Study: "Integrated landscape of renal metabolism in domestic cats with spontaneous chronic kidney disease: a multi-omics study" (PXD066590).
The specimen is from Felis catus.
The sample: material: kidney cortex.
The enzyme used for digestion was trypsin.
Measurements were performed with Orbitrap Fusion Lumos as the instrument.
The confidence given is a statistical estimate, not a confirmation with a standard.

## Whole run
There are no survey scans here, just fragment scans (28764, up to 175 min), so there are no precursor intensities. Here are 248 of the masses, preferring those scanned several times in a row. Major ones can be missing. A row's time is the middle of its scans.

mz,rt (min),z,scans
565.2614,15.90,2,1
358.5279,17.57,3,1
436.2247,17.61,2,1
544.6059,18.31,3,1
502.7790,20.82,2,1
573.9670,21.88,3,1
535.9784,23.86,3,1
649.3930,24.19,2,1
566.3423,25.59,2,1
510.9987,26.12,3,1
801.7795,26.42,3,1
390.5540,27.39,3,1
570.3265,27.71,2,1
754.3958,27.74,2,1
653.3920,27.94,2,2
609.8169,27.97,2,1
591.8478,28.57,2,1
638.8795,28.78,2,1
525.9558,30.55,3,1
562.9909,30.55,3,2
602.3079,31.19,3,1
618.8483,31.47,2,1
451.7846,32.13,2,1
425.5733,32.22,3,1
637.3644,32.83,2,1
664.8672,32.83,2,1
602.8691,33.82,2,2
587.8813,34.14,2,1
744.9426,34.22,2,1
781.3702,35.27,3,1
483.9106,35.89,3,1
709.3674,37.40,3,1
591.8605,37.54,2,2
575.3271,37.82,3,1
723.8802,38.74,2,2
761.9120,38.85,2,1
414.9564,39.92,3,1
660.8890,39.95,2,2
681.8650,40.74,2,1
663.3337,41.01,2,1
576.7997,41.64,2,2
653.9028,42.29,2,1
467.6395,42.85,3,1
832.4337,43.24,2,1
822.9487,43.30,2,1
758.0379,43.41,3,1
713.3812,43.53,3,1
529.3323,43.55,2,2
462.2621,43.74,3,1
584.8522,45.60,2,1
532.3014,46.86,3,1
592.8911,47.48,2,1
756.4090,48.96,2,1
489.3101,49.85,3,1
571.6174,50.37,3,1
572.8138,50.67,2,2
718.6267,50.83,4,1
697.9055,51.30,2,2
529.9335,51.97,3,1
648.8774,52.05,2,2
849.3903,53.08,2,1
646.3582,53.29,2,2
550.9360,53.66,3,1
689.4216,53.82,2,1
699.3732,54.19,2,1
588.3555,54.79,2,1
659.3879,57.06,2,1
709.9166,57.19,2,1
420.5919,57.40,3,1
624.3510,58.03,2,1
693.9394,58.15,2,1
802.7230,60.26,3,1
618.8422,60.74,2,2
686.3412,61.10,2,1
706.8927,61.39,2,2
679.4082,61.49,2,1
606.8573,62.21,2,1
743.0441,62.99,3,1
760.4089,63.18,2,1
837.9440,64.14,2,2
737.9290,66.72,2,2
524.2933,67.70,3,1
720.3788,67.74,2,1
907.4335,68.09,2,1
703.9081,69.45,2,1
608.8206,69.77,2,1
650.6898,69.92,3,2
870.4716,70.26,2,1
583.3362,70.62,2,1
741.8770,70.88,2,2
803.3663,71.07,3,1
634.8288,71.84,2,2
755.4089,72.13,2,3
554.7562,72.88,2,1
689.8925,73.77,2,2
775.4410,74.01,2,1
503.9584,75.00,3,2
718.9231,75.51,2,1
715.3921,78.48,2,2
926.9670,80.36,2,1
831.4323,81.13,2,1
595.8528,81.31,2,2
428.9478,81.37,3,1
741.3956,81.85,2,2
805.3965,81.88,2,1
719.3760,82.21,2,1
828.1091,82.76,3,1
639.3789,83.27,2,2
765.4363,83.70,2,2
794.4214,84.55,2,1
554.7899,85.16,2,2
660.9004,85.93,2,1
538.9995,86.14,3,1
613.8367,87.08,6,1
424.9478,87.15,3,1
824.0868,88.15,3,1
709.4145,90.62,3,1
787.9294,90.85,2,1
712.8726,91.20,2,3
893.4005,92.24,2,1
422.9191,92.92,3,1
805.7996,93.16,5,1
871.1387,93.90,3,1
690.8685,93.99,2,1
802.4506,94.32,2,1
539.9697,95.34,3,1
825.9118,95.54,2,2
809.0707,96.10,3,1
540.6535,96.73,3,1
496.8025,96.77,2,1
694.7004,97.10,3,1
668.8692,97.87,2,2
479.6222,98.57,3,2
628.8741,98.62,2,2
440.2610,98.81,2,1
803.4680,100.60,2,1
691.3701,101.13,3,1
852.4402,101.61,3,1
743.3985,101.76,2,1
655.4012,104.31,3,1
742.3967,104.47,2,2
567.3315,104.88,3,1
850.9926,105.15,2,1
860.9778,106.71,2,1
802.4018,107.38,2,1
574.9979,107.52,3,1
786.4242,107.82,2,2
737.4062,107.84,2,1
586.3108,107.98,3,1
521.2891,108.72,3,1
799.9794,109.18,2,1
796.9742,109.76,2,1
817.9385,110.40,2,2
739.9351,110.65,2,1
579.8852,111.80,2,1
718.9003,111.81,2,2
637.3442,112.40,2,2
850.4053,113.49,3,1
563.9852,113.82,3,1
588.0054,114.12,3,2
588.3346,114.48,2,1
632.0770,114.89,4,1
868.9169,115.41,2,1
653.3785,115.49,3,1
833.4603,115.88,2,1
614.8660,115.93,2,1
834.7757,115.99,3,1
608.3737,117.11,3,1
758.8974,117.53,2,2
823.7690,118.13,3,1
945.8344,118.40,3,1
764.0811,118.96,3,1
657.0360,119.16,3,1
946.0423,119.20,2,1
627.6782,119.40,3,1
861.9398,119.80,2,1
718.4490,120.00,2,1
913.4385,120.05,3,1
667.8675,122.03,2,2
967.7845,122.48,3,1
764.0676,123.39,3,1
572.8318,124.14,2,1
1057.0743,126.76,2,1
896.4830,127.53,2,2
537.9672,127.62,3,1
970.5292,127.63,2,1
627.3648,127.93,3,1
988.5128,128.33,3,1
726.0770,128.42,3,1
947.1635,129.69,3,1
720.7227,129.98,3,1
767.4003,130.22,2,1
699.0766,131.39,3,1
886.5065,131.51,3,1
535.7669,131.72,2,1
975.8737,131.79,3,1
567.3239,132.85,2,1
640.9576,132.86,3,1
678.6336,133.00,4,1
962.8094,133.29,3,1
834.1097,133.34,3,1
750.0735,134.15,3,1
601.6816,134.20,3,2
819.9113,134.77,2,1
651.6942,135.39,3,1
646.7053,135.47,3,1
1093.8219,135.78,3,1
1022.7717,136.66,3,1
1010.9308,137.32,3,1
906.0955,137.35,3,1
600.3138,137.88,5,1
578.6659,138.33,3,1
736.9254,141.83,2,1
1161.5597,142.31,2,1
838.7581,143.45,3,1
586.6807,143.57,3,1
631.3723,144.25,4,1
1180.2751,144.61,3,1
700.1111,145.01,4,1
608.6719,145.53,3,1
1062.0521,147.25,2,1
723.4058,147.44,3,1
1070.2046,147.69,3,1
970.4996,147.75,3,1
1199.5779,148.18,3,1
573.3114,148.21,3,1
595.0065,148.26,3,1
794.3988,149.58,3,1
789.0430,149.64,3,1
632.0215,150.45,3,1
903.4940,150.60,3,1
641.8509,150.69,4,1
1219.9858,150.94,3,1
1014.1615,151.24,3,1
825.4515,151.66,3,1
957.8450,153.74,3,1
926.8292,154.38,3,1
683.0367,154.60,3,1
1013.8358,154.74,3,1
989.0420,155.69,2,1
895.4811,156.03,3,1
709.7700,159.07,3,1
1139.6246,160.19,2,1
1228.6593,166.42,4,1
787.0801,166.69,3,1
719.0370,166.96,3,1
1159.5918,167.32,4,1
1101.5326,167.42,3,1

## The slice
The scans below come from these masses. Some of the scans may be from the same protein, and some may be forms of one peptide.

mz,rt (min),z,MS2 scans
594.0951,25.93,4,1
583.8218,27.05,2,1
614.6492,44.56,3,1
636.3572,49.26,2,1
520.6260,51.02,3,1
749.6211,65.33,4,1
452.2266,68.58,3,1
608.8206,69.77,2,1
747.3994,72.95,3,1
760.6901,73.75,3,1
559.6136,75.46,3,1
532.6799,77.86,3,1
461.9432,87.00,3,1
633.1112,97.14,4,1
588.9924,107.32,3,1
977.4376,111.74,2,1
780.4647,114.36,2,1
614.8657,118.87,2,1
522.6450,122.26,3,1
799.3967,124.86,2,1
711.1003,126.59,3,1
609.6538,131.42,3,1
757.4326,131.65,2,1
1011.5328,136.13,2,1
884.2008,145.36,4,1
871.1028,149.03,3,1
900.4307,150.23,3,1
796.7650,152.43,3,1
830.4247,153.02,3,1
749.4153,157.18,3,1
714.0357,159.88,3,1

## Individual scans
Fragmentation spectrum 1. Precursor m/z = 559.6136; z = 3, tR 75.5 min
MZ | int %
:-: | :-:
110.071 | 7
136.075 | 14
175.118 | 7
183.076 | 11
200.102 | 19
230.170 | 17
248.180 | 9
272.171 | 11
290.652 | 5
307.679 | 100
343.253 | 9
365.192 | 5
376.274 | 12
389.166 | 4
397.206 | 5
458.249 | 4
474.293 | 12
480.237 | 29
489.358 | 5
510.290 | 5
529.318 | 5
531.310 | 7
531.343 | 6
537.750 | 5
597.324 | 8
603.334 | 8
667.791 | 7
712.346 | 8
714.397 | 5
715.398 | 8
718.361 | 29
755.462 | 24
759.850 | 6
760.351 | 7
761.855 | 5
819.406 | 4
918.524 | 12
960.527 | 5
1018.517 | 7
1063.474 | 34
Marked peaks:
175.118 y1
230.170 intact tag
272.171 y2
307.679 y4++
343.253 b1
365.192 y5++
474.293 b2
480.237 y7++
537.750 y8++
597.324 y4-NH3
603.334 b3
667.791 y10++
712.346 y5-NH3
718.361 b4
819.406 b5
1063.474 b7
Top hit: [TMT6plex]-LMEDTEDWRPR (confidence 0.99)
Source protein: PDZ and LIM domain 5 (PDLIM5, A0ABI7XXG6)

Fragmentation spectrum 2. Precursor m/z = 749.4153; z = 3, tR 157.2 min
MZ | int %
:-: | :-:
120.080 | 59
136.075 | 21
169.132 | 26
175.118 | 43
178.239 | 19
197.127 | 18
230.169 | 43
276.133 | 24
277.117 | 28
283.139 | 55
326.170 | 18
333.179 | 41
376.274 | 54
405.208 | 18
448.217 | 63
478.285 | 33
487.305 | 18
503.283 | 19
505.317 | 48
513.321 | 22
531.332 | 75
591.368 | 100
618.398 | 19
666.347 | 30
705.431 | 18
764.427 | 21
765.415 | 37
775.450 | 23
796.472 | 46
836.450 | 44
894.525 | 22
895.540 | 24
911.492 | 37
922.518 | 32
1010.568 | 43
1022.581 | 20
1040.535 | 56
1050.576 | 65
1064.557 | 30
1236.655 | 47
Marked peaks:
120.080 F immonium
175.118 y1
230.169 intact tag
326.170 internal-PVE
405.208 y3
513.321 b3-H2O
531.332 b3
764.427 y6
796.472 b6
895.540 b7
911.492 y7
1010.568 b8
1040.535 y8
1236.655 y10
Top hit: [TMT6plex]-VTTPPAVDPVEFFVLTER (confidence 0.99)
Source protein: Small ribosomal subunit protein mS26 (MRPS26, A0ABI7XYE5)

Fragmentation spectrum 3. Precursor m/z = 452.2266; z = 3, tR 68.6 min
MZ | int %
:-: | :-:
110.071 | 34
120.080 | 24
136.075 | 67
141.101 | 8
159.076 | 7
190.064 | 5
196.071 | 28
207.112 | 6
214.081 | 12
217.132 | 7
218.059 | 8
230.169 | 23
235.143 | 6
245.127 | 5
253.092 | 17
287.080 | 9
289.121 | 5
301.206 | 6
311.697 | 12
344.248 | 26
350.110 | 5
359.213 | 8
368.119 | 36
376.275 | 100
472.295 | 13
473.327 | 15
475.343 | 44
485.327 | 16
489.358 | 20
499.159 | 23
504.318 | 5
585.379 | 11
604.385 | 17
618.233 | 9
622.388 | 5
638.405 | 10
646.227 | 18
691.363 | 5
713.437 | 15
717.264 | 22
Marked peaks:
110.071 H immonium
120.080 F immonium
136.075 Y immonium
230.169 intact tag
253.092 b2
350.110 b3-H2O
368.119 b3
376.275 y1
475.343 y2
499.159 b4
618.233 a5
638.405 y3
646.227 b5
717.264 b6
Top hit: DHDMFAYVK[TMT6plex] (confidence 0.99)
Source protein: NADH dehydrogenase [ubiquinone] 1 subunit C2 (A0ABI8AGC1)

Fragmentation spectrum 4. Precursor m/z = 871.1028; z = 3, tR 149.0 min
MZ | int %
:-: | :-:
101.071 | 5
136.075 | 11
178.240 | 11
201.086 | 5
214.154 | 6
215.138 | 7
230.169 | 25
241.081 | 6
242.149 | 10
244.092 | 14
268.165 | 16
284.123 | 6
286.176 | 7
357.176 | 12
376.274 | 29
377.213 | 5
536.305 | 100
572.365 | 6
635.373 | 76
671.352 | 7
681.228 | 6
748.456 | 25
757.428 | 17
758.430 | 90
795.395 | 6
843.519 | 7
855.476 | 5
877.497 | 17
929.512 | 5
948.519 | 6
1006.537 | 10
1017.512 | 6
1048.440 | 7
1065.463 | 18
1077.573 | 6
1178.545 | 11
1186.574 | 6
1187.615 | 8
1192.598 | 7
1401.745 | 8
Marked peaks:
101.071 Q immonium
136.075 Y immonium
201.086 internal-AE
214.154 internal-IQ-CO
230.169 intact tag
242.149 internal-IQ
244.092 internal-QD
268.165 b3-H2O
286.176 b3
357.176 internal-IQD
376.274 y1
536.305 y2
635.373 y3
748.456 y4
877.497 y5
1006.537 y6
1048.440 b9-NH3
1065.463 b9
1077.573 y7
1178.545 b10
1192.598 y8
Top hit: VSVVC[Carbamidomethyl]QDNYIIQDAEEIVC[Carbamidomethyl]K[TMT6plex] (confidence 0.99)
Source protein: Sushi domain-containing protein (CFH, A0ABI7ZF47)

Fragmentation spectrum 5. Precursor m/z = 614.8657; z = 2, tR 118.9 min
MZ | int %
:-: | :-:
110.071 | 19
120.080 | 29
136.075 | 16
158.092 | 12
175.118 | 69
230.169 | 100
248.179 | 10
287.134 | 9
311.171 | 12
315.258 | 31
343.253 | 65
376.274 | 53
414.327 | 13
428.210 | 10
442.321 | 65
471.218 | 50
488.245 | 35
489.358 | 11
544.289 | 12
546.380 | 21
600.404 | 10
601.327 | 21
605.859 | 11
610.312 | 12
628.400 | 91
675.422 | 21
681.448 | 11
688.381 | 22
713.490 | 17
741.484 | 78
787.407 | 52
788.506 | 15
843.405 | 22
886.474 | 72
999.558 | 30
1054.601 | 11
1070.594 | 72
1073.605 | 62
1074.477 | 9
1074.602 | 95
Marked peaks:
158.092 y1-NH3
175.118 y1
230.169 intact tag
287.134 y2-NH3
315.258 a1
343.253 b1
414.327 a2
442.321 b2
471.218 y4-NH3
488.245 y4
600.404 a3
601.327 y5
605.859 p-H2O++
628.400 b3
713.490 a4
741.484 b4
787.407 y6
886.474 y7
1054.601 b7
Top hit: [TMT6plex]-LVWIPSER (confidence 0.99)
Source protein: Myosin heavy chain 10 (MYH10, A0ABI7Z1Y0)

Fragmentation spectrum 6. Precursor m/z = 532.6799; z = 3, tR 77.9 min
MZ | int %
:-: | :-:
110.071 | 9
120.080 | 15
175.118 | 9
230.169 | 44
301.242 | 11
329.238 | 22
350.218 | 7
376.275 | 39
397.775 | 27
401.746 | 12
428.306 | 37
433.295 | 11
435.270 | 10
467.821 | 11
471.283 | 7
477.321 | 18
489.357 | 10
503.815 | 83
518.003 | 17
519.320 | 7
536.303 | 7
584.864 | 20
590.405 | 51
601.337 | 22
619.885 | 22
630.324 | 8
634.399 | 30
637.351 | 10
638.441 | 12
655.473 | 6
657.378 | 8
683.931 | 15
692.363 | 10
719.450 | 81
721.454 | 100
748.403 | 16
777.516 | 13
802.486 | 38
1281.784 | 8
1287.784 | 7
Marked peaks:
230.169 intact tag
301.242 a1
329.238 b1
376.275 y1
397.775 b5++
401.746 y5++
428.306 b2
471.283 y6-NH3++
477.321 y2
503.815 b7++
584.864 y8++
590.405 y3
634.399 y9++
638.441 b4
777.516 b5-NH3
802.486 y5
Top hit: [TMT6plex]-VVPIRPDLTK[TMT6plex] (confidence 0.99)
Source protein: folate gamma-glutamyl hydrolase (GGH, A0ABI7WHL4)

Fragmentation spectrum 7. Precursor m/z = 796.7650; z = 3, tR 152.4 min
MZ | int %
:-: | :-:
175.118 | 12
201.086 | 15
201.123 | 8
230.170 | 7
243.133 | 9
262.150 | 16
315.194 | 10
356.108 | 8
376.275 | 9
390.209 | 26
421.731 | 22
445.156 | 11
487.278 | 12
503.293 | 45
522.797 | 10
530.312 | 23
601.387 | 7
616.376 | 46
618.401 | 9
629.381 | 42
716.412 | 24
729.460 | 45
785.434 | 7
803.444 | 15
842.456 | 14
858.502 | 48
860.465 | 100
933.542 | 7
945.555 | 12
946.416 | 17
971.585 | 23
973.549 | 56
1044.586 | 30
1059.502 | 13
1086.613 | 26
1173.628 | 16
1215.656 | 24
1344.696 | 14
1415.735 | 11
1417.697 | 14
Marked peaks:
175.118 y1
201.086 internal-AE
230.170 intact tag
243.133 internal-LE
262.150 y2
390.209 y3
445.156 internal-AEED
503.293 y4
530.312 b3
601.387 a4
616.376 y5
629.381 b4
716.412 b5
729.460 y6
785.434 b6-H2O
803.444 b6
842.456 b7-H2O
858.502 y7
860.465 b7
945.555 a8
971.585 y8
973.549 b8
1044.586 b9
1086.613 y9
1173.628 b10
1215.656 y10
1344.696 y11
1415.735 y12
1417.697 b12
Top hit: [TMT6plex]-VNSVSSGLAEEDLEILLQSR (confidence 0.99)
Source protein: Citramalyl-CoA lyase (CLYBL, A0ABI7WN51)

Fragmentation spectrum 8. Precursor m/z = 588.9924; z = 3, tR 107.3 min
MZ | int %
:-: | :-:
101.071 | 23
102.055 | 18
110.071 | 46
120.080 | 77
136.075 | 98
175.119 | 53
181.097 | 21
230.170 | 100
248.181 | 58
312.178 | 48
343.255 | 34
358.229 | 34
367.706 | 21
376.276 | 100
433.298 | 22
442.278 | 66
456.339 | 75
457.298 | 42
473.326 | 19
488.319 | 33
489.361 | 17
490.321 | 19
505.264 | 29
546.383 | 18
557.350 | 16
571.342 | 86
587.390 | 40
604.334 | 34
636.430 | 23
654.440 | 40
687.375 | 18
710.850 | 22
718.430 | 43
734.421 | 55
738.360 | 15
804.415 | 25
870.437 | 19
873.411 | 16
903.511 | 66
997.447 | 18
Marked peaks:
101.071 Q immonium
136.075 Y immonium
175.119 y1
230.170 intact tag
358.229 b1
457.298 b2
488.319 y4
571.342 b3
587.390 y5
718.430 y6
903.511 y8
Top hit: [TMT6plex]-QVNYQGQMVSLIR (confidence 0.99)
Source protein: Calpain-1 catalytic subunit (IARS1, A0ABI7ZY33)

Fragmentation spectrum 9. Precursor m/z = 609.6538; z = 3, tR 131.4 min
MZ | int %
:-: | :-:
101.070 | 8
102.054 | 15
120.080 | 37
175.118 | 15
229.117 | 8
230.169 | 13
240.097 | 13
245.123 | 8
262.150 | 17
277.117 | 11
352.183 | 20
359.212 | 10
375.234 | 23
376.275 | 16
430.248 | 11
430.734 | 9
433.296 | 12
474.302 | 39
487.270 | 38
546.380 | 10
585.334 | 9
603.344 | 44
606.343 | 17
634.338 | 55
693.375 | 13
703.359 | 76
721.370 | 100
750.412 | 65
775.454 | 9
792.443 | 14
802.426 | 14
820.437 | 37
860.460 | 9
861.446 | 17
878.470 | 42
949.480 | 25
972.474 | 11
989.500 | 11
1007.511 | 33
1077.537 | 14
Marked peaks:
101.070 Q immonium
102.054 E immonium
120.080 F immonium
175.118 y1
229.117 internal-VE
230.169 intact tag
245.123 y2-NH3
262.150 y2
277.117 internal-FE
359.212 b1
375.234 y3
430.248 b2
430.734 y7-H2O++
474.302 y4
487.270 b3
585.334 y5-H2O
603.344 y5
606.343 a4
634.338 b4
693.375 a5
703.359 b5-H2O
721.370 b5
750.412 y6
792.443 a6
802.426 b6-H2O
820.437 b6
860.460 y7-H2O
861.446 y7-NH3
878.470 y7
949.480 b7
989.500 y8-H2O
1007.511 y8
1077.537 b8
Top hit: [TMT6plex]-EAGFSVEQFEVISR (confidence 0.99)
Source protein: Nicotinamide N-methyltransferase (NNMT, A0ABI7ZDY4)

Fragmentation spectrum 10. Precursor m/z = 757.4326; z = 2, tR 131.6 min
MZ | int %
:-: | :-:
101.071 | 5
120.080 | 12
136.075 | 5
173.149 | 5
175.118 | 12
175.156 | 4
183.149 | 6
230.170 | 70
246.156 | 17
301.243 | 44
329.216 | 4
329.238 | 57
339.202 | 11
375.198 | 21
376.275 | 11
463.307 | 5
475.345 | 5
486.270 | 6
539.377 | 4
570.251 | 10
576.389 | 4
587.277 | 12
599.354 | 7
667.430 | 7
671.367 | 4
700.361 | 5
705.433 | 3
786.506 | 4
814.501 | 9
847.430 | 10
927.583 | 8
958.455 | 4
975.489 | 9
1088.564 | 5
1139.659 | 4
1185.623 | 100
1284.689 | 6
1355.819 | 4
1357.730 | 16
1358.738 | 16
Marked peaks:
101.071 Q immonium
120.080 F immonium
175.118 y1
230.170 intact tag
246.156 y2
301.243 a1
329.238 b1
339.202 internal-PLQ
375.198 y3
486.270 internal-PLQF
539.377 b3
570.251 y5-NH3
587.277 y5
599.354 internal-PLQFL
667.430 b4
700.361 y6
786.506 a5
814.501 b5
847.430 y7
927.583 b6
958.455 y8-NH3
975.489 y8
1088.564 y9
1139.659 b8
1185.623 y10
Top hit: [TMT6plex]-VPLQFLPDEAR (confidence 0.99)
Source protein: NADH dehydrogenase [ubiquinone] 1 subunit C2 (A0ABI8AGC1)

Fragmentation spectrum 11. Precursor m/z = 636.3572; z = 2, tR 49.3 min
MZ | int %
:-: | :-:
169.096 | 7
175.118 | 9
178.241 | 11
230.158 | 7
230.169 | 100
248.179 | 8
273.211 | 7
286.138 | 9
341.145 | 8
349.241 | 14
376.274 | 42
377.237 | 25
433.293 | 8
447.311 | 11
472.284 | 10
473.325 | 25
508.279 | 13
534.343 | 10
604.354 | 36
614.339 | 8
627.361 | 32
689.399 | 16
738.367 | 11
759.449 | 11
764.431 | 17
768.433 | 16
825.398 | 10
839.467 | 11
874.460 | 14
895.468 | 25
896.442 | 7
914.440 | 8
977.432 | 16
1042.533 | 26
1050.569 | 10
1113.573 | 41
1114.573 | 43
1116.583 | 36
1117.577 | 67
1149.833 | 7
Marked peaks:
230.169 intact tag
349.241 a1
376.274 y1
377.237 b1
447.311 y2
508.279 b2
534.343 y3
738.367 b4
764.431 y5
825.398 b5
895.468 y6
896.442 b6
Top hit: [TMT6plex]-FMETSAK[TMT6plex] (confidence 0.98)
Source protein: RAB2A, member RAS oncogene family (ATP5MC3, A0ABI7WBV7)

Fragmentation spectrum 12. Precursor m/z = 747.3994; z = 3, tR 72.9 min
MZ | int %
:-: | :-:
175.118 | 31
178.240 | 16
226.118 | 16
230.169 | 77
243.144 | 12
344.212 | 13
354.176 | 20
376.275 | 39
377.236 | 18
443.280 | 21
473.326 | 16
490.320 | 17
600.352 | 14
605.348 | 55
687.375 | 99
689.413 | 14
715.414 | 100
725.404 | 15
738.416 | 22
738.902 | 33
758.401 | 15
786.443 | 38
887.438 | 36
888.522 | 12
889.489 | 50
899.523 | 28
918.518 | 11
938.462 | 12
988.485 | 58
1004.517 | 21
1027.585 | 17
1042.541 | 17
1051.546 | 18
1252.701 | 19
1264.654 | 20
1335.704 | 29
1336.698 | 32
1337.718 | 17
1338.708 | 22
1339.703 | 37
Marked peaks:
175.118 y1
230.169 intact tag
243.144 y5-H2O++
354.176 internal-PQQ
687.375 y7
758.401 b5
786.443 y8
887.438 b6
899.523 y9
988.485 b7
1027.585 y10
1252.701 y12
Top hit: [TMT6plex]-ANNTQETPQQLVPSVASAR (confidence 0.90)
Source protein: PDZ and LIM domain 5 (PDLIM5, A0ABI7XXG6)

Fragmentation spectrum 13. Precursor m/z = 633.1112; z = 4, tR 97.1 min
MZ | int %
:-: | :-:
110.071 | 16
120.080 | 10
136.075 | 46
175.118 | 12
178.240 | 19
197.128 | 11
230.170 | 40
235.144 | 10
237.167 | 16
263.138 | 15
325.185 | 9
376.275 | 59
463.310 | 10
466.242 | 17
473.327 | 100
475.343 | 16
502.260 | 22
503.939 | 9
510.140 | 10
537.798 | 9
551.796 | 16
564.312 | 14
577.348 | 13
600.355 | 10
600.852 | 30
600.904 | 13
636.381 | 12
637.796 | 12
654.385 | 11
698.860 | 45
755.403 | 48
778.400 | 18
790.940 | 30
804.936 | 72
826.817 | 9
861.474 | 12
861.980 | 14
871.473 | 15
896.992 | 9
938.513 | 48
Marked peaks:
110.071 H immonium
120.080 F immonium
136.075 Y immonium
230.170 intact tag
237.167 y2++
376.275 y1
466.242 b10+++
473.327 y2
503.939 b11+++
564.312 b7++
600.355 b3
698.860 b10++
755.403 b11++
804.936 b12++
861.474 b13++
861.980 b13++ iso1
896.992 b14++
938.513 b15-H2O++
Top hit: [TMT6plex]-IEQFHSRPGDIVIATYPK[TMT6plex] (confidence 0.99)
Source protein: Sulfotransferase (SULT1B1, M3W895)

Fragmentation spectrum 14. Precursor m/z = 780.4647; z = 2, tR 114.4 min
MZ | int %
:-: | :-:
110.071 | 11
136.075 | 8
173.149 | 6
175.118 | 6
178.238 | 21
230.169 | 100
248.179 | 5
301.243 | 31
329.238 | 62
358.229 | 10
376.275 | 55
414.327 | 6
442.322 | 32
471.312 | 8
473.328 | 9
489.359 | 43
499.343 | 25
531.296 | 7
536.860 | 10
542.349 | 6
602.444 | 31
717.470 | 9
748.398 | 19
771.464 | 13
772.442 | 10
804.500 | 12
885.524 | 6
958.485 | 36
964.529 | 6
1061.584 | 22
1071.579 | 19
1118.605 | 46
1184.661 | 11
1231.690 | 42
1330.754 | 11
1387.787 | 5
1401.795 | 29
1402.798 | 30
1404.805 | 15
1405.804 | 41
Marked peaks:
230.169 intact tag
301.243 a1
329.238 b1
376.275 y1
414.327 a2
442.322 b2
489.359 y2
499.343 b3
531.296 y7++
602.444 y3
717.470 y4
771.464 p-H2O++
804.500 y5
958.485 b7
964.529 y6
1061.584 y7
1118.605 y8
1184.661 b9
1231.690 y9
Top hit: [TMT6plex]-VLGPC[Carbamidomethyl]SDILK[TMT6plex] (confidence 0.99)
Source protein: cAMP-dependent protein kinase type I-alpha regulatory subunit (PRKAR1A, A0ABI7X0D1)

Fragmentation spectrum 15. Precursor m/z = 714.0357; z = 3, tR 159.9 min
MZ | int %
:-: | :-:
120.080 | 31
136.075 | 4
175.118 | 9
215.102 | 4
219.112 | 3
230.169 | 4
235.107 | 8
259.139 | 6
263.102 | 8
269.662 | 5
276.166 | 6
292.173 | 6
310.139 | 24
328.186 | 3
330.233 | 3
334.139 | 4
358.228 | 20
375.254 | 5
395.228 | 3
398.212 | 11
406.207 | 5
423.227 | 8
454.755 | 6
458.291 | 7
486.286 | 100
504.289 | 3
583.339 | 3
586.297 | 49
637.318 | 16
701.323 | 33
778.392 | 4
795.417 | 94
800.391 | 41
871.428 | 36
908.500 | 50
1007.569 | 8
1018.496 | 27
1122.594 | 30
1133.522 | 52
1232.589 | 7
Marked peaks:
120.080 F immonium
136.075 Y immonium
175.118 y1
215.102 internal-VD
219.112 internal-FA
230.169 intact tag
235.107 internal-DF-CO
259.139 y2-NH3
263.102 internal-DF
276.166 y2
310.139 internal-PPD
328.186 internal-DLV
330.233 a1
334.139 internal-DFA
358.228 b1
406.207 y3-NH3
458.291 a2
486.286 b2
583.339 b3
586.297 y4
637.318 internal-PPDLVD
701.323 y5
778.392 b5-NH3
795.417 b5
800.391 y6
871.428 y7
908.500 b6
1007.569 b7
1018.496 y8
1122.594 b8
1133.522 y9
1232.589 y10
Top hit: [TMT6plex]-QQPPDLVDFAVDYFTR (confidence 0.99)
Source protein: cAMP-dependent protein kinase type II-alpha regulatory subunit (PRKAR2A, A0ABI8AAM4)

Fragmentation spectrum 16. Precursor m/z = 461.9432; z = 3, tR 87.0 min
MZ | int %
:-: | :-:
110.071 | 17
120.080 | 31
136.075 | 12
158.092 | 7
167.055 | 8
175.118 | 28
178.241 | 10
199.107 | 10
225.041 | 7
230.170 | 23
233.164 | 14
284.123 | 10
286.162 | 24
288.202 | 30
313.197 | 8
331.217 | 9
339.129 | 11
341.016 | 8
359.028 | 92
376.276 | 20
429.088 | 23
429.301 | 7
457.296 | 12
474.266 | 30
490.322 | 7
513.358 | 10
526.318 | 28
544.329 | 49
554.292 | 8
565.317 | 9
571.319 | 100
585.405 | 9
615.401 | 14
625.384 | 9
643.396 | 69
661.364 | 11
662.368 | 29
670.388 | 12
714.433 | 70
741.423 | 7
Marked peaks:
158.092 y1-NH3
175.118 y1
230.170 intact tag
284.123 internal-PGE
286.162 y5++
288.202 y2
429.301 a3
457.296 b3
474.266 y4
526.318 b4-H2O
544.329 b4
554.292 y5-NH3
571.319 y5
615.401 a5
625.384 b5-H2O
643.396 b5
670.388 y6
714.433 b6
741.423 y7
Top hit: [TMT6plex]-GGLSVAVPGEIR (confidence 0.99)
Source protein: Glutathione hydrolase (GGT1, A0ABI7Z0N0)

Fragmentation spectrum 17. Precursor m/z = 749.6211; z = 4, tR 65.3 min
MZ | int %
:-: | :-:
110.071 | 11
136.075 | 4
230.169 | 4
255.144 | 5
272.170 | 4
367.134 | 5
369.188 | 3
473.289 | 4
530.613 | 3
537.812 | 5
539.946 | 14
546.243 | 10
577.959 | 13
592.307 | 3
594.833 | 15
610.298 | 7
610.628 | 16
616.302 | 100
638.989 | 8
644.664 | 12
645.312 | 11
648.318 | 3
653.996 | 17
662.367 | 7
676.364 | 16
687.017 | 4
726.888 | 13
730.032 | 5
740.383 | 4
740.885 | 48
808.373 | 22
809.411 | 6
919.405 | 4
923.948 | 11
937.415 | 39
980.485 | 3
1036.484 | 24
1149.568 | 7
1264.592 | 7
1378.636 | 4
Marked peaks:
110.071 H immonium
136.075 Y immonium
230.169 intact tag
255.144 y2-NH3
272.170 y2
367.134 internal-HND
369.188 y3-NH3
473.289 b4++
537.812 b5++
539.946 b9+++
546.243 y4
577.959 b10+++
594.833 b6++
616.302 b11+++
645.312 y5
653.996 b12+++
676.364 b7++
687.017 b13+++
730.032 b14+++
740.885 b8++
808.373 y6
809.411 b9++
919.405 y7-H2O
923.948 b11++
937.415 y7
980.485 b12++
1036.484 y8
1149.568 y9
1264.592 y10
1378.636 y11
Top hit: [TMT6plex]-ETQK[TMT6plex]ENYEHNDLVEYVC[Carbamidomethyl]NPR (confidence 0.99)
Source protein: Sushi domain-containing protein (CFH, A0ABI7ZF47)

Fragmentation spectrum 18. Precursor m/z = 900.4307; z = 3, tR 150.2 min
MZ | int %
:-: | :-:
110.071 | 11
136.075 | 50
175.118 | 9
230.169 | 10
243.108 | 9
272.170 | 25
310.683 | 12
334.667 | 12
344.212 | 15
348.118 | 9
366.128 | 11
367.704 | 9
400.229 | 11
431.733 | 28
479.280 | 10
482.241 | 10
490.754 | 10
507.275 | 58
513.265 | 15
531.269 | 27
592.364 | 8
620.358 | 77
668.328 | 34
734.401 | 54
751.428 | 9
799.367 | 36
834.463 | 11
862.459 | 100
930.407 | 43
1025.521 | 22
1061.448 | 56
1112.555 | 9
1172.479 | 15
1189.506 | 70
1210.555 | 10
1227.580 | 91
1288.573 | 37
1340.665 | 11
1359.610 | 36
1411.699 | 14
Marked peaks:
110.071 H immonium
136.075 Y immonium
175.118 y1
230.169 intact tag
243.108 internal-NQ
272.170 y2
334.667 y5++
344.212 b1
348.118 internal-YSD-H2O
366.128 internal-YSD
400.229 y3
479.280 a2
507.275 b2
531.269 y4
592.364 a3
620.358 b3
668.328 y5
734.401 b4
799.367 y6
834.463 a5
862.459 b5
930.407 y7
1025.521 b6
1061.448 y8
1112.555 b7
1172.479 y9-NH3
1189.506 y9
1210.555 b8-NH3
1227.580 b8
1288.573 y10
1340.665 b9
1359.610 y11
1411.699 b10
Top hit: [TMT6plex]-NYINQYSDIAVQMMMHMQPR (confidence 0.99)
Source protein: Prosaposin (PSAP, A0ABI7YHN0)

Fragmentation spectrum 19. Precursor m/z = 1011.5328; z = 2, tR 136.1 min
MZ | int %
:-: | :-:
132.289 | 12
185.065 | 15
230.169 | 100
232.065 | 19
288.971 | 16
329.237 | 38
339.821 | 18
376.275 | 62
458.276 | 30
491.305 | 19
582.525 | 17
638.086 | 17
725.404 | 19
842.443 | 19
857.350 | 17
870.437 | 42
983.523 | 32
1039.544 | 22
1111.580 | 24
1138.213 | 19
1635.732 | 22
Marked peaks:
230.169 intact tag
329.237 b1
376.275 y1
458.276 b2
491.305 y2
725.404 y4
842.443 a6
870.437 b6
983.523 b7
1039.544 y6
1111.580 b8
Top hit: [TMT6plex]-VEGPEEIQWFSDK[TMT6plex] (confidence 0.99)
Source protein: Citramalyl-CoA lyase (CLYBL, A0ABI7WN51)

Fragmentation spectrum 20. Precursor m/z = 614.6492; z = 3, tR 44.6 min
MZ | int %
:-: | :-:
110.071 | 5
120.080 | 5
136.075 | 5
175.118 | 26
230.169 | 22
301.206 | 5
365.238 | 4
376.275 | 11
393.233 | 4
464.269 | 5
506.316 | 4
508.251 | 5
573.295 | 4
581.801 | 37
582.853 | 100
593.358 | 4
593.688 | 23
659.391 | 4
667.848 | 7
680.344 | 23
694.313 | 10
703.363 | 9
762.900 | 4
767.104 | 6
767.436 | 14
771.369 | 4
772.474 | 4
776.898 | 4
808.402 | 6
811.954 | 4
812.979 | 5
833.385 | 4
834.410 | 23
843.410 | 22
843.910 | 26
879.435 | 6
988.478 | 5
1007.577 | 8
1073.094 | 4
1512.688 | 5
Marked peaks:
120.080 F immonium
136.075 Y immonium
175.118 y1
230.169 intact tag
301.206 b1
464.269 b2
508.251 y4
581.801 y10++
667.848 b10++
680.344 b4
694.313 y6
703.363 b11++
771.369 y13++
776.898 b12++
808.402 b5
833.385 y7-NH3
834.410 b13++
879.435 b6
Top hit: [TMT6plex]-AYTDQAIRGEAFDR (confidence 0.99)
Source protein: Choline/carnitine acyltransferase domain-containing protein (CRAT, A0ABI7XV32)

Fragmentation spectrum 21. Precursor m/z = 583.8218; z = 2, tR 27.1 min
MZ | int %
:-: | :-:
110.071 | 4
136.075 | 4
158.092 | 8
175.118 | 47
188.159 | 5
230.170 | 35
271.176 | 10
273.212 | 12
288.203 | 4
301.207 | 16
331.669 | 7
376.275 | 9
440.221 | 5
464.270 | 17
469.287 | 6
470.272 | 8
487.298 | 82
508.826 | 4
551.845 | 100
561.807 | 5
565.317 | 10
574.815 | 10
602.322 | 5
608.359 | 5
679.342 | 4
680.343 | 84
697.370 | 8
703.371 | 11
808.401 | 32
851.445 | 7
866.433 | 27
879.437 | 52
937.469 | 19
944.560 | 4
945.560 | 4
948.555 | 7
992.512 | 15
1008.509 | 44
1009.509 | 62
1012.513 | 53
Relative to scan 20, the neutral mass is about 675.30 Da lighter. Recurring here: that scan's b1, b2, b4, b5, b6 and y1.
Marked peaks:
136.075 Y immonium
158.092 y1-NH3
175.118 y1
230.170 intact tag
271.176 y2-NH3
273.212 a1
288.203 y2
301.207 b1
464.270 b2
469.287 y4-H2O
470.272 y4-NH3
487.298 y4
565.317 b3
574.815 p-H2O++
602.322 y5
680.343 b4
703.371 y6
808.401 b5
851.445 a6
866.433 y7
879.437 b6
Top hit: [TMT6plex]-AYTDQAIR (confidence 0.99)
Source protein: Choline/carnitine acyltransferase domain-containing protein (CRAT, A0ABI7XV32)

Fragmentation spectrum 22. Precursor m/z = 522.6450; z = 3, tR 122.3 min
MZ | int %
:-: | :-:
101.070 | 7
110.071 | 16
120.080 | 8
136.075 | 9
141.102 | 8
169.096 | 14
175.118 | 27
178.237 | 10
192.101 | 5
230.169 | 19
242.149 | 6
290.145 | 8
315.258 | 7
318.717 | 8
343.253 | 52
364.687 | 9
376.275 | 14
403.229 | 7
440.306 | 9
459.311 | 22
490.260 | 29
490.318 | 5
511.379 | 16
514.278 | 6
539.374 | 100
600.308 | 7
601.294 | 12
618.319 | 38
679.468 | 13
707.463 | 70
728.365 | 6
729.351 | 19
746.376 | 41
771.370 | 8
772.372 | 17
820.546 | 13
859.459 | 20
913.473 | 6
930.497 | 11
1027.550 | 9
Marked peaks:
101.070 Q immonium
141.102 internal-PA-CO
169.096 internal-PA
175.118 y1
230.169 intact tag
242.149 internal-LQ
290.145 y2
315.258 a1
343.253 b1
364.687 y6-H2O++
403.229 y3
440.306 b2
490.260 y4
511.379 a3
514.278 y9++
539.374 b3
600.308 y5-H2O
601.294 y5-NH3
618.319 y5
679.468 a5
707.463 b5
728.365 y6-H2O
729.351 y6-NH3
746.376 y6
820.546 b6
859.459 y7
913.473 y8-NH3
930.497 y8
1027.550 y9
Top hit: [TMT6plex]-LPVPALQQSLDR (confidence 0.99)
Source protein: Choline/carnitine acyltransferase domain-containing protein (CRAT, A0ABI7XV32)

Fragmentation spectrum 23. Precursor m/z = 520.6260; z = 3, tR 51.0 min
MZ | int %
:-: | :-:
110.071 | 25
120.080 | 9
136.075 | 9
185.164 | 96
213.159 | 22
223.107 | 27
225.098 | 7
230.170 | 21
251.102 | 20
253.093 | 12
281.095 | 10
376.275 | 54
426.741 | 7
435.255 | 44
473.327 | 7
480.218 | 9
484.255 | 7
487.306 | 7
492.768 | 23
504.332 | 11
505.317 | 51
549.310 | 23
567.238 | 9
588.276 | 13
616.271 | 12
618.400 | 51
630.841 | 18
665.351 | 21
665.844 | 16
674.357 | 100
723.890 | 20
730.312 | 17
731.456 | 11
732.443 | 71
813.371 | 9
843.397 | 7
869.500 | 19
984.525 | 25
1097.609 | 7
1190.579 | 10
Marked peaks:
110.071 H immonium
136.075 Y immonium
185.164 a2
213.159 b2
223.107 internal-SY-CO
225.098 internal-DH-CO
230.170 intact tag
251.102 internal-SY
253.093 internal-DH
376.275 y1
426.741 y5-NH3++
435.255 y5++
480.218 internal-LDHN
484.255 y6-NH3++
487.306 y2-H2O
492.768 y6++
505.317 y2
549.310 y7++
618.400 y3
630.841 y8++
665.351 y9-H2O++
665.844 y9-NH3++
674.357 y9++
723.890 y10++
732.443 y4
869.500 y5
984.525 y6
1097.609 y7
Top hit: LVSYLDHNLEK[TMT6plex] (confidence 0.99)
Source protein: Prosaposin (PSAP, A0ABI7YHN0)

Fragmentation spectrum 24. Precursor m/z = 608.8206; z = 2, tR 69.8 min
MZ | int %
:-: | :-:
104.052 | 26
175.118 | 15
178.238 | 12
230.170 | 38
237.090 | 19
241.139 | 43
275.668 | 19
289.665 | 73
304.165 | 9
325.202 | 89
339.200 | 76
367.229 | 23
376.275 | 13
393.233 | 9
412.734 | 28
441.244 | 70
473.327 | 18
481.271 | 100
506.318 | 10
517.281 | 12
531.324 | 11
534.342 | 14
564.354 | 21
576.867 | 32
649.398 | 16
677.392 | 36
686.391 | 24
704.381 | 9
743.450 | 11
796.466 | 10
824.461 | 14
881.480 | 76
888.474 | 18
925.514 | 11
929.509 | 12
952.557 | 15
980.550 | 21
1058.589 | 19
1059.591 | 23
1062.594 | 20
Marked peaks:
104.052 M immonium
230.170 intact tag
237.090 y2
304.165 internal-VFG
339.200 b4++
367.229 b1
412.734 b5++
441.244 b6++
481.271 b2
649.398 a4
677.392 b4
796.466 a5
824.461 b5
881.480 b6
952.557 a7
980.550 b7
Top hit: [TMT6plex]-HNPVFGVMS (confidence 0.99)
Source protein: Actin related protein 3 (ACTR3, A0ABI7YWM1)
Looks chimeric with: [TMT6plex]-VEVEVGSLR, 2+, precursor 608.86. Ions: y1 175.118, y5 531.324, b4 686.391, y8 888.474, b7 929.509

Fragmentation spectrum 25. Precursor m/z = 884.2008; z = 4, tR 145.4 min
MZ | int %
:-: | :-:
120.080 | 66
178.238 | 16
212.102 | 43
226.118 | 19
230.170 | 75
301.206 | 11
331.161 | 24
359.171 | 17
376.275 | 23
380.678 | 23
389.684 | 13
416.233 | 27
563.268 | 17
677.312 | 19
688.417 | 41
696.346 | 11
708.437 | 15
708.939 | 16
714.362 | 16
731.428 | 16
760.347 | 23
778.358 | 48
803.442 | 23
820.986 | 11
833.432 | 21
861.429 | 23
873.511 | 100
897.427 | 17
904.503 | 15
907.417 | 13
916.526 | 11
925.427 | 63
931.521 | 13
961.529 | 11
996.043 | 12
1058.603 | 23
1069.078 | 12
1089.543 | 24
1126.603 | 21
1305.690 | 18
Marked peaks:
120.080 F immonium
212.102 internal-PN
226.118 internal-PQ
230.170 intact tag
301.206 b1
331.161 y3
359.171 internal-FPN
416.233 b2
563.268 b3
677.312 b4
688.417 y4
714.362 b5-CH4SO
731.428 internal-PK[TMT6plex]FE
760.347 b5-H2O
778.358 b5
803.442 y5
861.429 b6-CH4SO
873.511 y11++
897.427 a6
907.417 b6-H2O
916.526 y6
925.427 b6
1069.078 y14++
Top hit: [TMT6plex]-ADM[Oxidation]NTFPNFNFEDPK[TMT6plex]FEVIDK[TMT6plex]PQS (confidence 0.99)
Source protein: ATP synthase peripheral stalk subunit F6, mitochondrial (ATP5PF, A0ABI7YEX0)

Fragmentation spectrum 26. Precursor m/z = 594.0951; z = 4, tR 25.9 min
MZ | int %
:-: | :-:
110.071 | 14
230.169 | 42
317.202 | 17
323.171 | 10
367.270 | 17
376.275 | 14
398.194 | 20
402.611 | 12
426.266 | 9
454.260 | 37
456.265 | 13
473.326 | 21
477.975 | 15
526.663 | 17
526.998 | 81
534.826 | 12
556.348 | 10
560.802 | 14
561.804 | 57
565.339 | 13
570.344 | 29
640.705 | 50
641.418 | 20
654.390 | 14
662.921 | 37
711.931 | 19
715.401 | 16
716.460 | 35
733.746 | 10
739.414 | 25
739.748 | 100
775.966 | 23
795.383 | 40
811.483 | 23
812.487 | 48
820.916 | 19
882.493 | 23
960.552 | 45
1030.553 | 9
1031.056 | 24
Marked peaks:
110.071 H immonium
230.169 intact tag
317.202 b1
367.270 y2++
376.275 y1
398.194 b5++
402.611 y4+++
426.266 a2
454.260 b2
477.975 y6+++
526.998 y7+++
565.339 y8+++
640.705 y10+++
716.460 y6++
795.383 b5
820.916 b10++
960.552 y10++
Top hit: [TMT6plex]-SHPEDFPEK[TMT6plex]DK[TMT6plex]K[TMT6plex] (confidence 0.99)
Source protein: a variant or close relative of NADH dehydrogenase [ubiquinone] 1 subunit C2 (A0ABI8AGC1)

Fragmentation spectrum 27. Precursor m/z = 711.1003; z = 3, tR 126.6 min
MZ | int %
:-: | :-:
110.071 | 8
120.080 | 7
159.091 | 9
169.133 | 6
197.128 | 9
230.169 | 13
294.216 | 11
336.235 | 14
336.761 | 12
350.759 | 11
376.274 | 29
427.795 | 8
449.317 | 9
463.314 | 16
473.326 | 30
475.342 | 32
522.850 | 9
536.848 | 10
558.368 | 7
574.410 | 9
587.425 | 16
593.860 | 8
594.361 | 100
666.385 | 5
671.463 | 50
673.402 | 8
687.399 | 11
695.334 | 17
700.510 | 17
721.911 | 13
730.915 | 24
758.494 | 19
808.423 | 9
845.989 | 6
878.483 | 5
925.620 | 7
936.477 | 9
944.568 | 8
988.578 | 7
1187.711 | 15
Marked peaks:
120.080 F immonium
159.091 W immonium
169.133 internal-PV-CO
197.128 internal-PV
230.169 intact tag
294.216 b1++
336.235 y4++
350.759 b2++
376.274 y1
427.795 b4++
463.314 b5++
475.342 y2
536.848 b6++
574.410 y3
587.425 b1
594.361 b7++
671.463 y4
687.399 b8++
700.510 b2
721.911 b9-H2O++
730.915 b9++
758.494 y5
925.620 b5
944.568 y6
1187.711 b7
Top hit: [TMT6plex]-K[TMT6plex]IPGAFDWSPVVK[TMT6plex] (confidence 0.99)
Source protein: Nicotinamide N-methyltransferase (NNMT, A0ABI7ZDY4)

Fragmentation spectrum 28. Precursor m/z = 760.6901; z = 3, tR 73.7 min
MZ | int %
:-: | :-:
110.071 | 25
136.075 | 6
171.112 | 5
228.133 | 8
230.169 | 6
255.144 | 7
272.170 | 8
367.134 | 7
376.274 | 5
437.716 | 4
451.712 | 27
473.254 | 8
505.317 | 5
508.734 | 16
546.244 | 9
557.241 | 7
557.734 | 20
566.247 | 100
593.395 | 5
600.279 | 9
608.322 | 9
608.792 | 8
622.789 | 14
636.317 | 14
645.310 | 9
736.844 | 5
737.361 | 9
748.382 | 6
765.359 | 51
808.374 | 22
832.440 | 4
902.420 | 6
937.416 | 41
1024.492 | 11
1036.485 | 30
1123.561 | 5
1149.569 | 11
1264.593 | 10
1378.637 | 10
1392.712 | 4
Compared with scan 17, this peptide measures about 715.41 Da lighter. Shared peaks include scan 17's y4, y5, y6, y7, y8, y9, y10 and y11. Shifted by that mass, divided by the ion's charge: that scan's b9++ to 451.712 (b5++ here), b11++ to 566.247 (b7++ here), b12++ to 622.789 (b8++ here).
Marked peaks:
110.071 H immonium
136.075 Y immonium
230.169 intact tag
255.144 y2-NH3
272.170 y2
367.134 internal-HND
451.712 b5++
473.254 b2
508.734 b6++
546.244 y4
557.241 b7-H2O++
557.734 b7-NH3++
566.247 b7++
608.322 a3
622.789 b8++
636.317 b3
645.310 y5
736.844 b10++
737.361 a4
765.359 b4
808.374 y6
902.420 b5
937.416 y7
1036.485 y8
1149.569 y9
1264.593 y10
1378.637 y11
Top hit: [TMT6plex]-ENYEHNDLVEYVC[Carbamidomethyl]NPR (confidence 0.99)
Source protein: Sushi domain-containing protein (CFH, A0ABI7ZF47)

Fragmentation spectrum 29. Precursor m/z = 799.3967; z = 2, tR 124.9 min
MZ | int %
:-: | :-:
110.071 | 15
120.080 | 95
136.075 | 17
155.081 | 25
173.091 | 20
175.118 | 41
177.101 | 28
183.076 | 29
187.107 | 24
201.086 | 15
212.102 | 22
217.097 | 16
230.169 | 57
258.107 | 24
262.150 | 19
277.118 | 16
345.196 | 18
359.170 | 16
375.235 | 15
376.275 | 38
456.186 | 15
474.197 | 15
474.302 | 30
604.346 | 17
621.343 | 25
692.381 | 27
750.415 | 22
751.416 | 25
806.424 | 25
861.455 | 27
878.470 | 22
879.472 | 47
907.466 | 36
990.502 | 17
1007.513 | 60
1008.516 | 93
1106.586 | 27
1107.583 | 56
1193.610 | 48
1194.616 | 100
Relative to scan 9, this peptide measures about 229.16 Da lighter. The peaks in common include scan 9's y1, y2, y3, y4, y6, y7 and y8. Shifted by that mass: scan 9's b2 to 201.086, b3 to 258.107.
Marked peaks:
120.080 F immonium
173.091 a2
175.118 y1
183.076 b2-H2O
187.107 internal-SV
201.086 b2
258.107 b3
262.150 y2
277.118 internal-FE
375.235 y3
474.197 b5-H2O
474.302 y4
750.415 y6
861.455 y7-NH3
878.470 y7
1007.513 y8
1106.586 y9
1193.610 y10
Top hit: EAGFSVEQFEVISR (confidence 0.99)
Source protein: Nicotinamide N-methyltransferase (NNMT, A0ABI7ZDY4)

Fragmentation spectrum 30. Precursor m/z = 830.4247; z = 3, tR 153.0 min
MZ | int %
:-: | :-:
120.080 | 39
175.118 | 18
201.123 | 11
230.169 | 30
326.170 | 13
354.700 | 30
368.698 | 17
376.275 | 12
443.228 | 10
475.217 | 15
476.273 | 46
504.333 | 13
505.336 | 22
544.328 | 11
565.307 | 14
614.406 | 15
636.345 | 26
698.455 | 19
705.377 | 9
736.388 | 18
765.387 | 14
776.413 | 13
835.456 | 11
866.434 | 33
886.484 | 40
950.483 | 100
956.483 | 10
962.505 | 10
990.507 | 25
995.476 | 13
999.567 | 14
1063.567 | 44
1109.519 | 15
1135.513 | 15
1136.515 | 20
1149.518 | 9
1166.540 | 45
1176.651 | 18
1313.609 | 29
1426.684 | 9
Marked peaks:
120.080 F immonium
175.118 y1
230.169 intact tag
475.217 internal-PYVD
476.273 b2
565.307 y5
636.345 y6
736.388 b4
765.387 y7
835.456 b5
866.434 y8
886.484 b6-CH4SO
950.483 b6
995.476 y9
999.567 b7-CH4SO
1063.567 b7
1109.519 y10
1149.518 y11-NH3
1166.540 y11
1176.651 b8
1313.609 y12
1426.684 y13
Top hit: [TMT6plex]-VM[Oxidation]PYVDILFGNETEAATFAR (confidence 0.99)
Source protein: Adenosine kinase (ADK, A0ABI8A0C3)

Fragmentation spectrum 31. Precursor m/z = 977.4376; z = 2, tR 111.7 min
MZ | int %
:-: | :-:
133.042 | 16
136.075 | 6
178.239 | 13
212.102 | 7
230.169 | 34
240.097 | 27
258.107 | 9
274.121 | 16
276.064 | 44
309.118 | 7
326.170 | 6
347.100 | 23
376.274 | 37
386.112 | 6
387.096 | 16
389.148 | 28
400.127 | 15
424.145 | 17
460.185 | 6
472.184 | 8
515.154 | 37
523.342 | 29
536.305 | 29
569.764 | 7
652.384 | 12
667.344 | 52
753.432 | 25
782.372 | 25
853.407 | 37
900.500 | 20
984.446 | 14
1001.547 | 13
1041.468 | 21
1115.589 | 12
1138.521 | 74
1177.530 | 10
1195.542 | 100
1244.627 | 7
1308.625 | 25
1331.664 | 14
Marked peaks:
133.042 C(cam) immonium
212.102 internal-GPG
230.169 intact tag
240.097 b2-H2O
258.107 b2
276.064 internal-C[Carbamidomethyl]D
376.274 y1
389.148 internal-C[Carbamidomethyl]DL
400.127 b3-H2O
472.184 internal-PGMAD
515.154 b4-H2O
536.305 y2
569.764 y8++
667.344 y3
782.372 y4
853.407 y5
984.446 y6
1041.468 y7
1138.521 y8
1177.530 y9-H2O
1195.542 y9
1308.625 y10
Top hit: EQC[Carbamidomethyl]DLLGPGMADMC[Carbamidomethyl]K[TMT6plex] (confidence 0.99)
Source protein: Prosaposin (PSAP, A0ABI7YHN0)

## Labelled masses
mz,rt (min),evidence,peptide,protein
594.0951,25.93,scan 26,[TMT6plex]-SHPEDFPEK[TMT6plex]DK[TMT6plex]K[TMT6plex],a variant or close relative of NADH dehydrogenase [ubiquinone] 1 subunit C2 (A0ABI8AGC1)
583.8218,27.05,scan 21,[TMT6plex]-AYTDQAIR,CRAT
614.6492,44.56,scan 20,[TMT6plex]-AYTDQAIRGEAFDR,CRAT
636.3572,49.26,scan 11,[TMT6plex]-FMETSAK[TMT6plex],ATP5MC3
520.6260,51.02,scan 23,LVSYLDHNLEK[TMT6plex],PSAP
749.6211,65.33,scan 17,[TMT6plex]-ETQK[TMT6plex]ENYEHNDLVEYVC[Carbamidomethyl]NPR,CFH
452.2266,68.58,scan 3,DHDMFAYVK[TMT6plex],NADH dehydrogenase [ubiquinone] 1 subunit C2 (A0ABI8AGC1)
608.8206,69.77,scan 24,[TMT6plex]-HNPVFGVMS,ACTR3
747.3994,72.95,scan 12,[TMT6plex]-ANNTQETPQQLVPSVASAR,PDLIM5
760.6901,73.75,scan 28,[TMT6plex]-ENYEHNDLVEYVC[Carbamidomethyl]NPR,CFH
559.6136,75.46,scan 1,[TMT6plex]-LMEDTEDWRPR,PDLIM5
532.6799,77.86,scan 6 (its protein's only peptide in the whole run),[TMT6plex]-VVPIRPDLTK[TMT6plex],GGH (rests on one peptide)
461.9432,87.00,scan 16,[TMT6plex]-GGLSVAVPGEIR,GGT1
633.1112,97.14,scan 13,[TMT6plex]-IEQFHSRPGDIVIATYPK[TMT6plex],SULT1B1
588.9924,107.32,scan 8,[TMT6plex]-QVNYQGQMVSLIR,IARS1
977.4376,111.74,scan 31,EQC[Carbamidomethyl]DLLGPGMADMC[Carbamidomethyl]K[TMT6plex],PSAP
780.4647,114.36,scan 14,[TMT6plex]-VLGPC[Carbamidomethyl]SDILK[TMT6plex],PRKAR1A
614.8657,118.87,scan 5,[TMT6plex]-LVWIPSER,MYH10
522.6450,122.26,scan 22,[TMT6plex]-LPVPALQQSLDR,CRAT
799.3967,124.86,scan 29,EAGFSVEQFEVISR,NNMT
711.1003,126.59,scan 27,[TMT6plex]-K[TMT6plex]IPGAFDWSPVVK[TMT6plex],NNMT
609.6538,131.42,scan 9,[TMT6plex]-EAGFSVEQFEVISR,NNMT
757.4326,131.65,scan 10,[TMT6plex]-VPLQFLPDEAR,NADH dehydrogenase [ubiquinone] 1 subunit C2 (A0ABI8AGC1)
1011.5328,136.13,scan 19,[TMT6plex]-VEGPEEIQWFSDK[TMT6plex],CLYBL
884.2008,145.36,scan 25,[TMT6plex]-ADM[Oxidation]NTFPNFNFEDPK[TMT6plex]FEVIDK[TMT6plex]PQS,ATP5PF
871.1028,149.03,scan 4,VSVVC[Carbamidomethyl]QDNYIIQDAEEIVC[Carbamidomethyl]K[TMT6plex],CFH
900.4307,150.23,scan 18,[TMT6plex]-NYINQYSDIAVQMMMHMQPR,PSAP
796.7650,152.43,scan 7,[TMT6plex]-VNSVSSGLAEEDLEILLQSR,CLYBL
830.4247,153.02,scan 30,[TMT6plex]-VM[Oxidation]PYVDILFGNETEAATFAR,ADK
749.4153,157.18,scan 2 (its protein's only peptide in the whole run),[TMT6plex]-VTTPPAVDPVEFFVLTER,MRPS26 (rests on one peptide)
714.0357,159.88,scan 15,[TMT6plex]-QQPPDLVDFAVDYFTR,PRKAR2A

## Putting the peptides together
- Scans 1 and 12: 2 peptides of PDZ and LIM domain 5 (PDLIM5, A0ABI7XXG6). These scans cover residues 270-280 and 312-330 of its 634 residues.
- Scans 3, 10 and 26: 3 peptides of NADH dehydrogenase [ubiquinone] 1 subunit C2 (A0ABI8AGC1) or of its close relatives.
- Scans 4, 17 and 28: 3 peptides of Sushi domain-containing protein (CFH, A0ABI7ZF47). These scans cover residues 642-661 and 834-853 of its 1181 residues.
- Scans 7 and 19: 2 peptides of Citramalyl-CoA lyase (CLYBL, A0ABI7WN51). These scans cover residues 199-218 and 229-241 of its 431 residues.
- Scans 9, 27 and 29: 2 peptides of Nicotinamide N-methyltransferase (NNMT, A0ABI7ZDY4). These scans cover residues 99-111 and 226-239 of its 263 residues.
- Scans 18, 23 and 31: 3 peptides of Prosaposin (PSAP, A0ABI7YHN0). These scans cover residues 275-309 and 462-472 of its 571 residues.
- Scans 20, 21 and 22: 3 peptides of Choline/carnitine acyltransferase domain-containing protein (CRAT, A0ABI7XV32). These scans cover residues 38-49 and 505-518 of its 626 residues.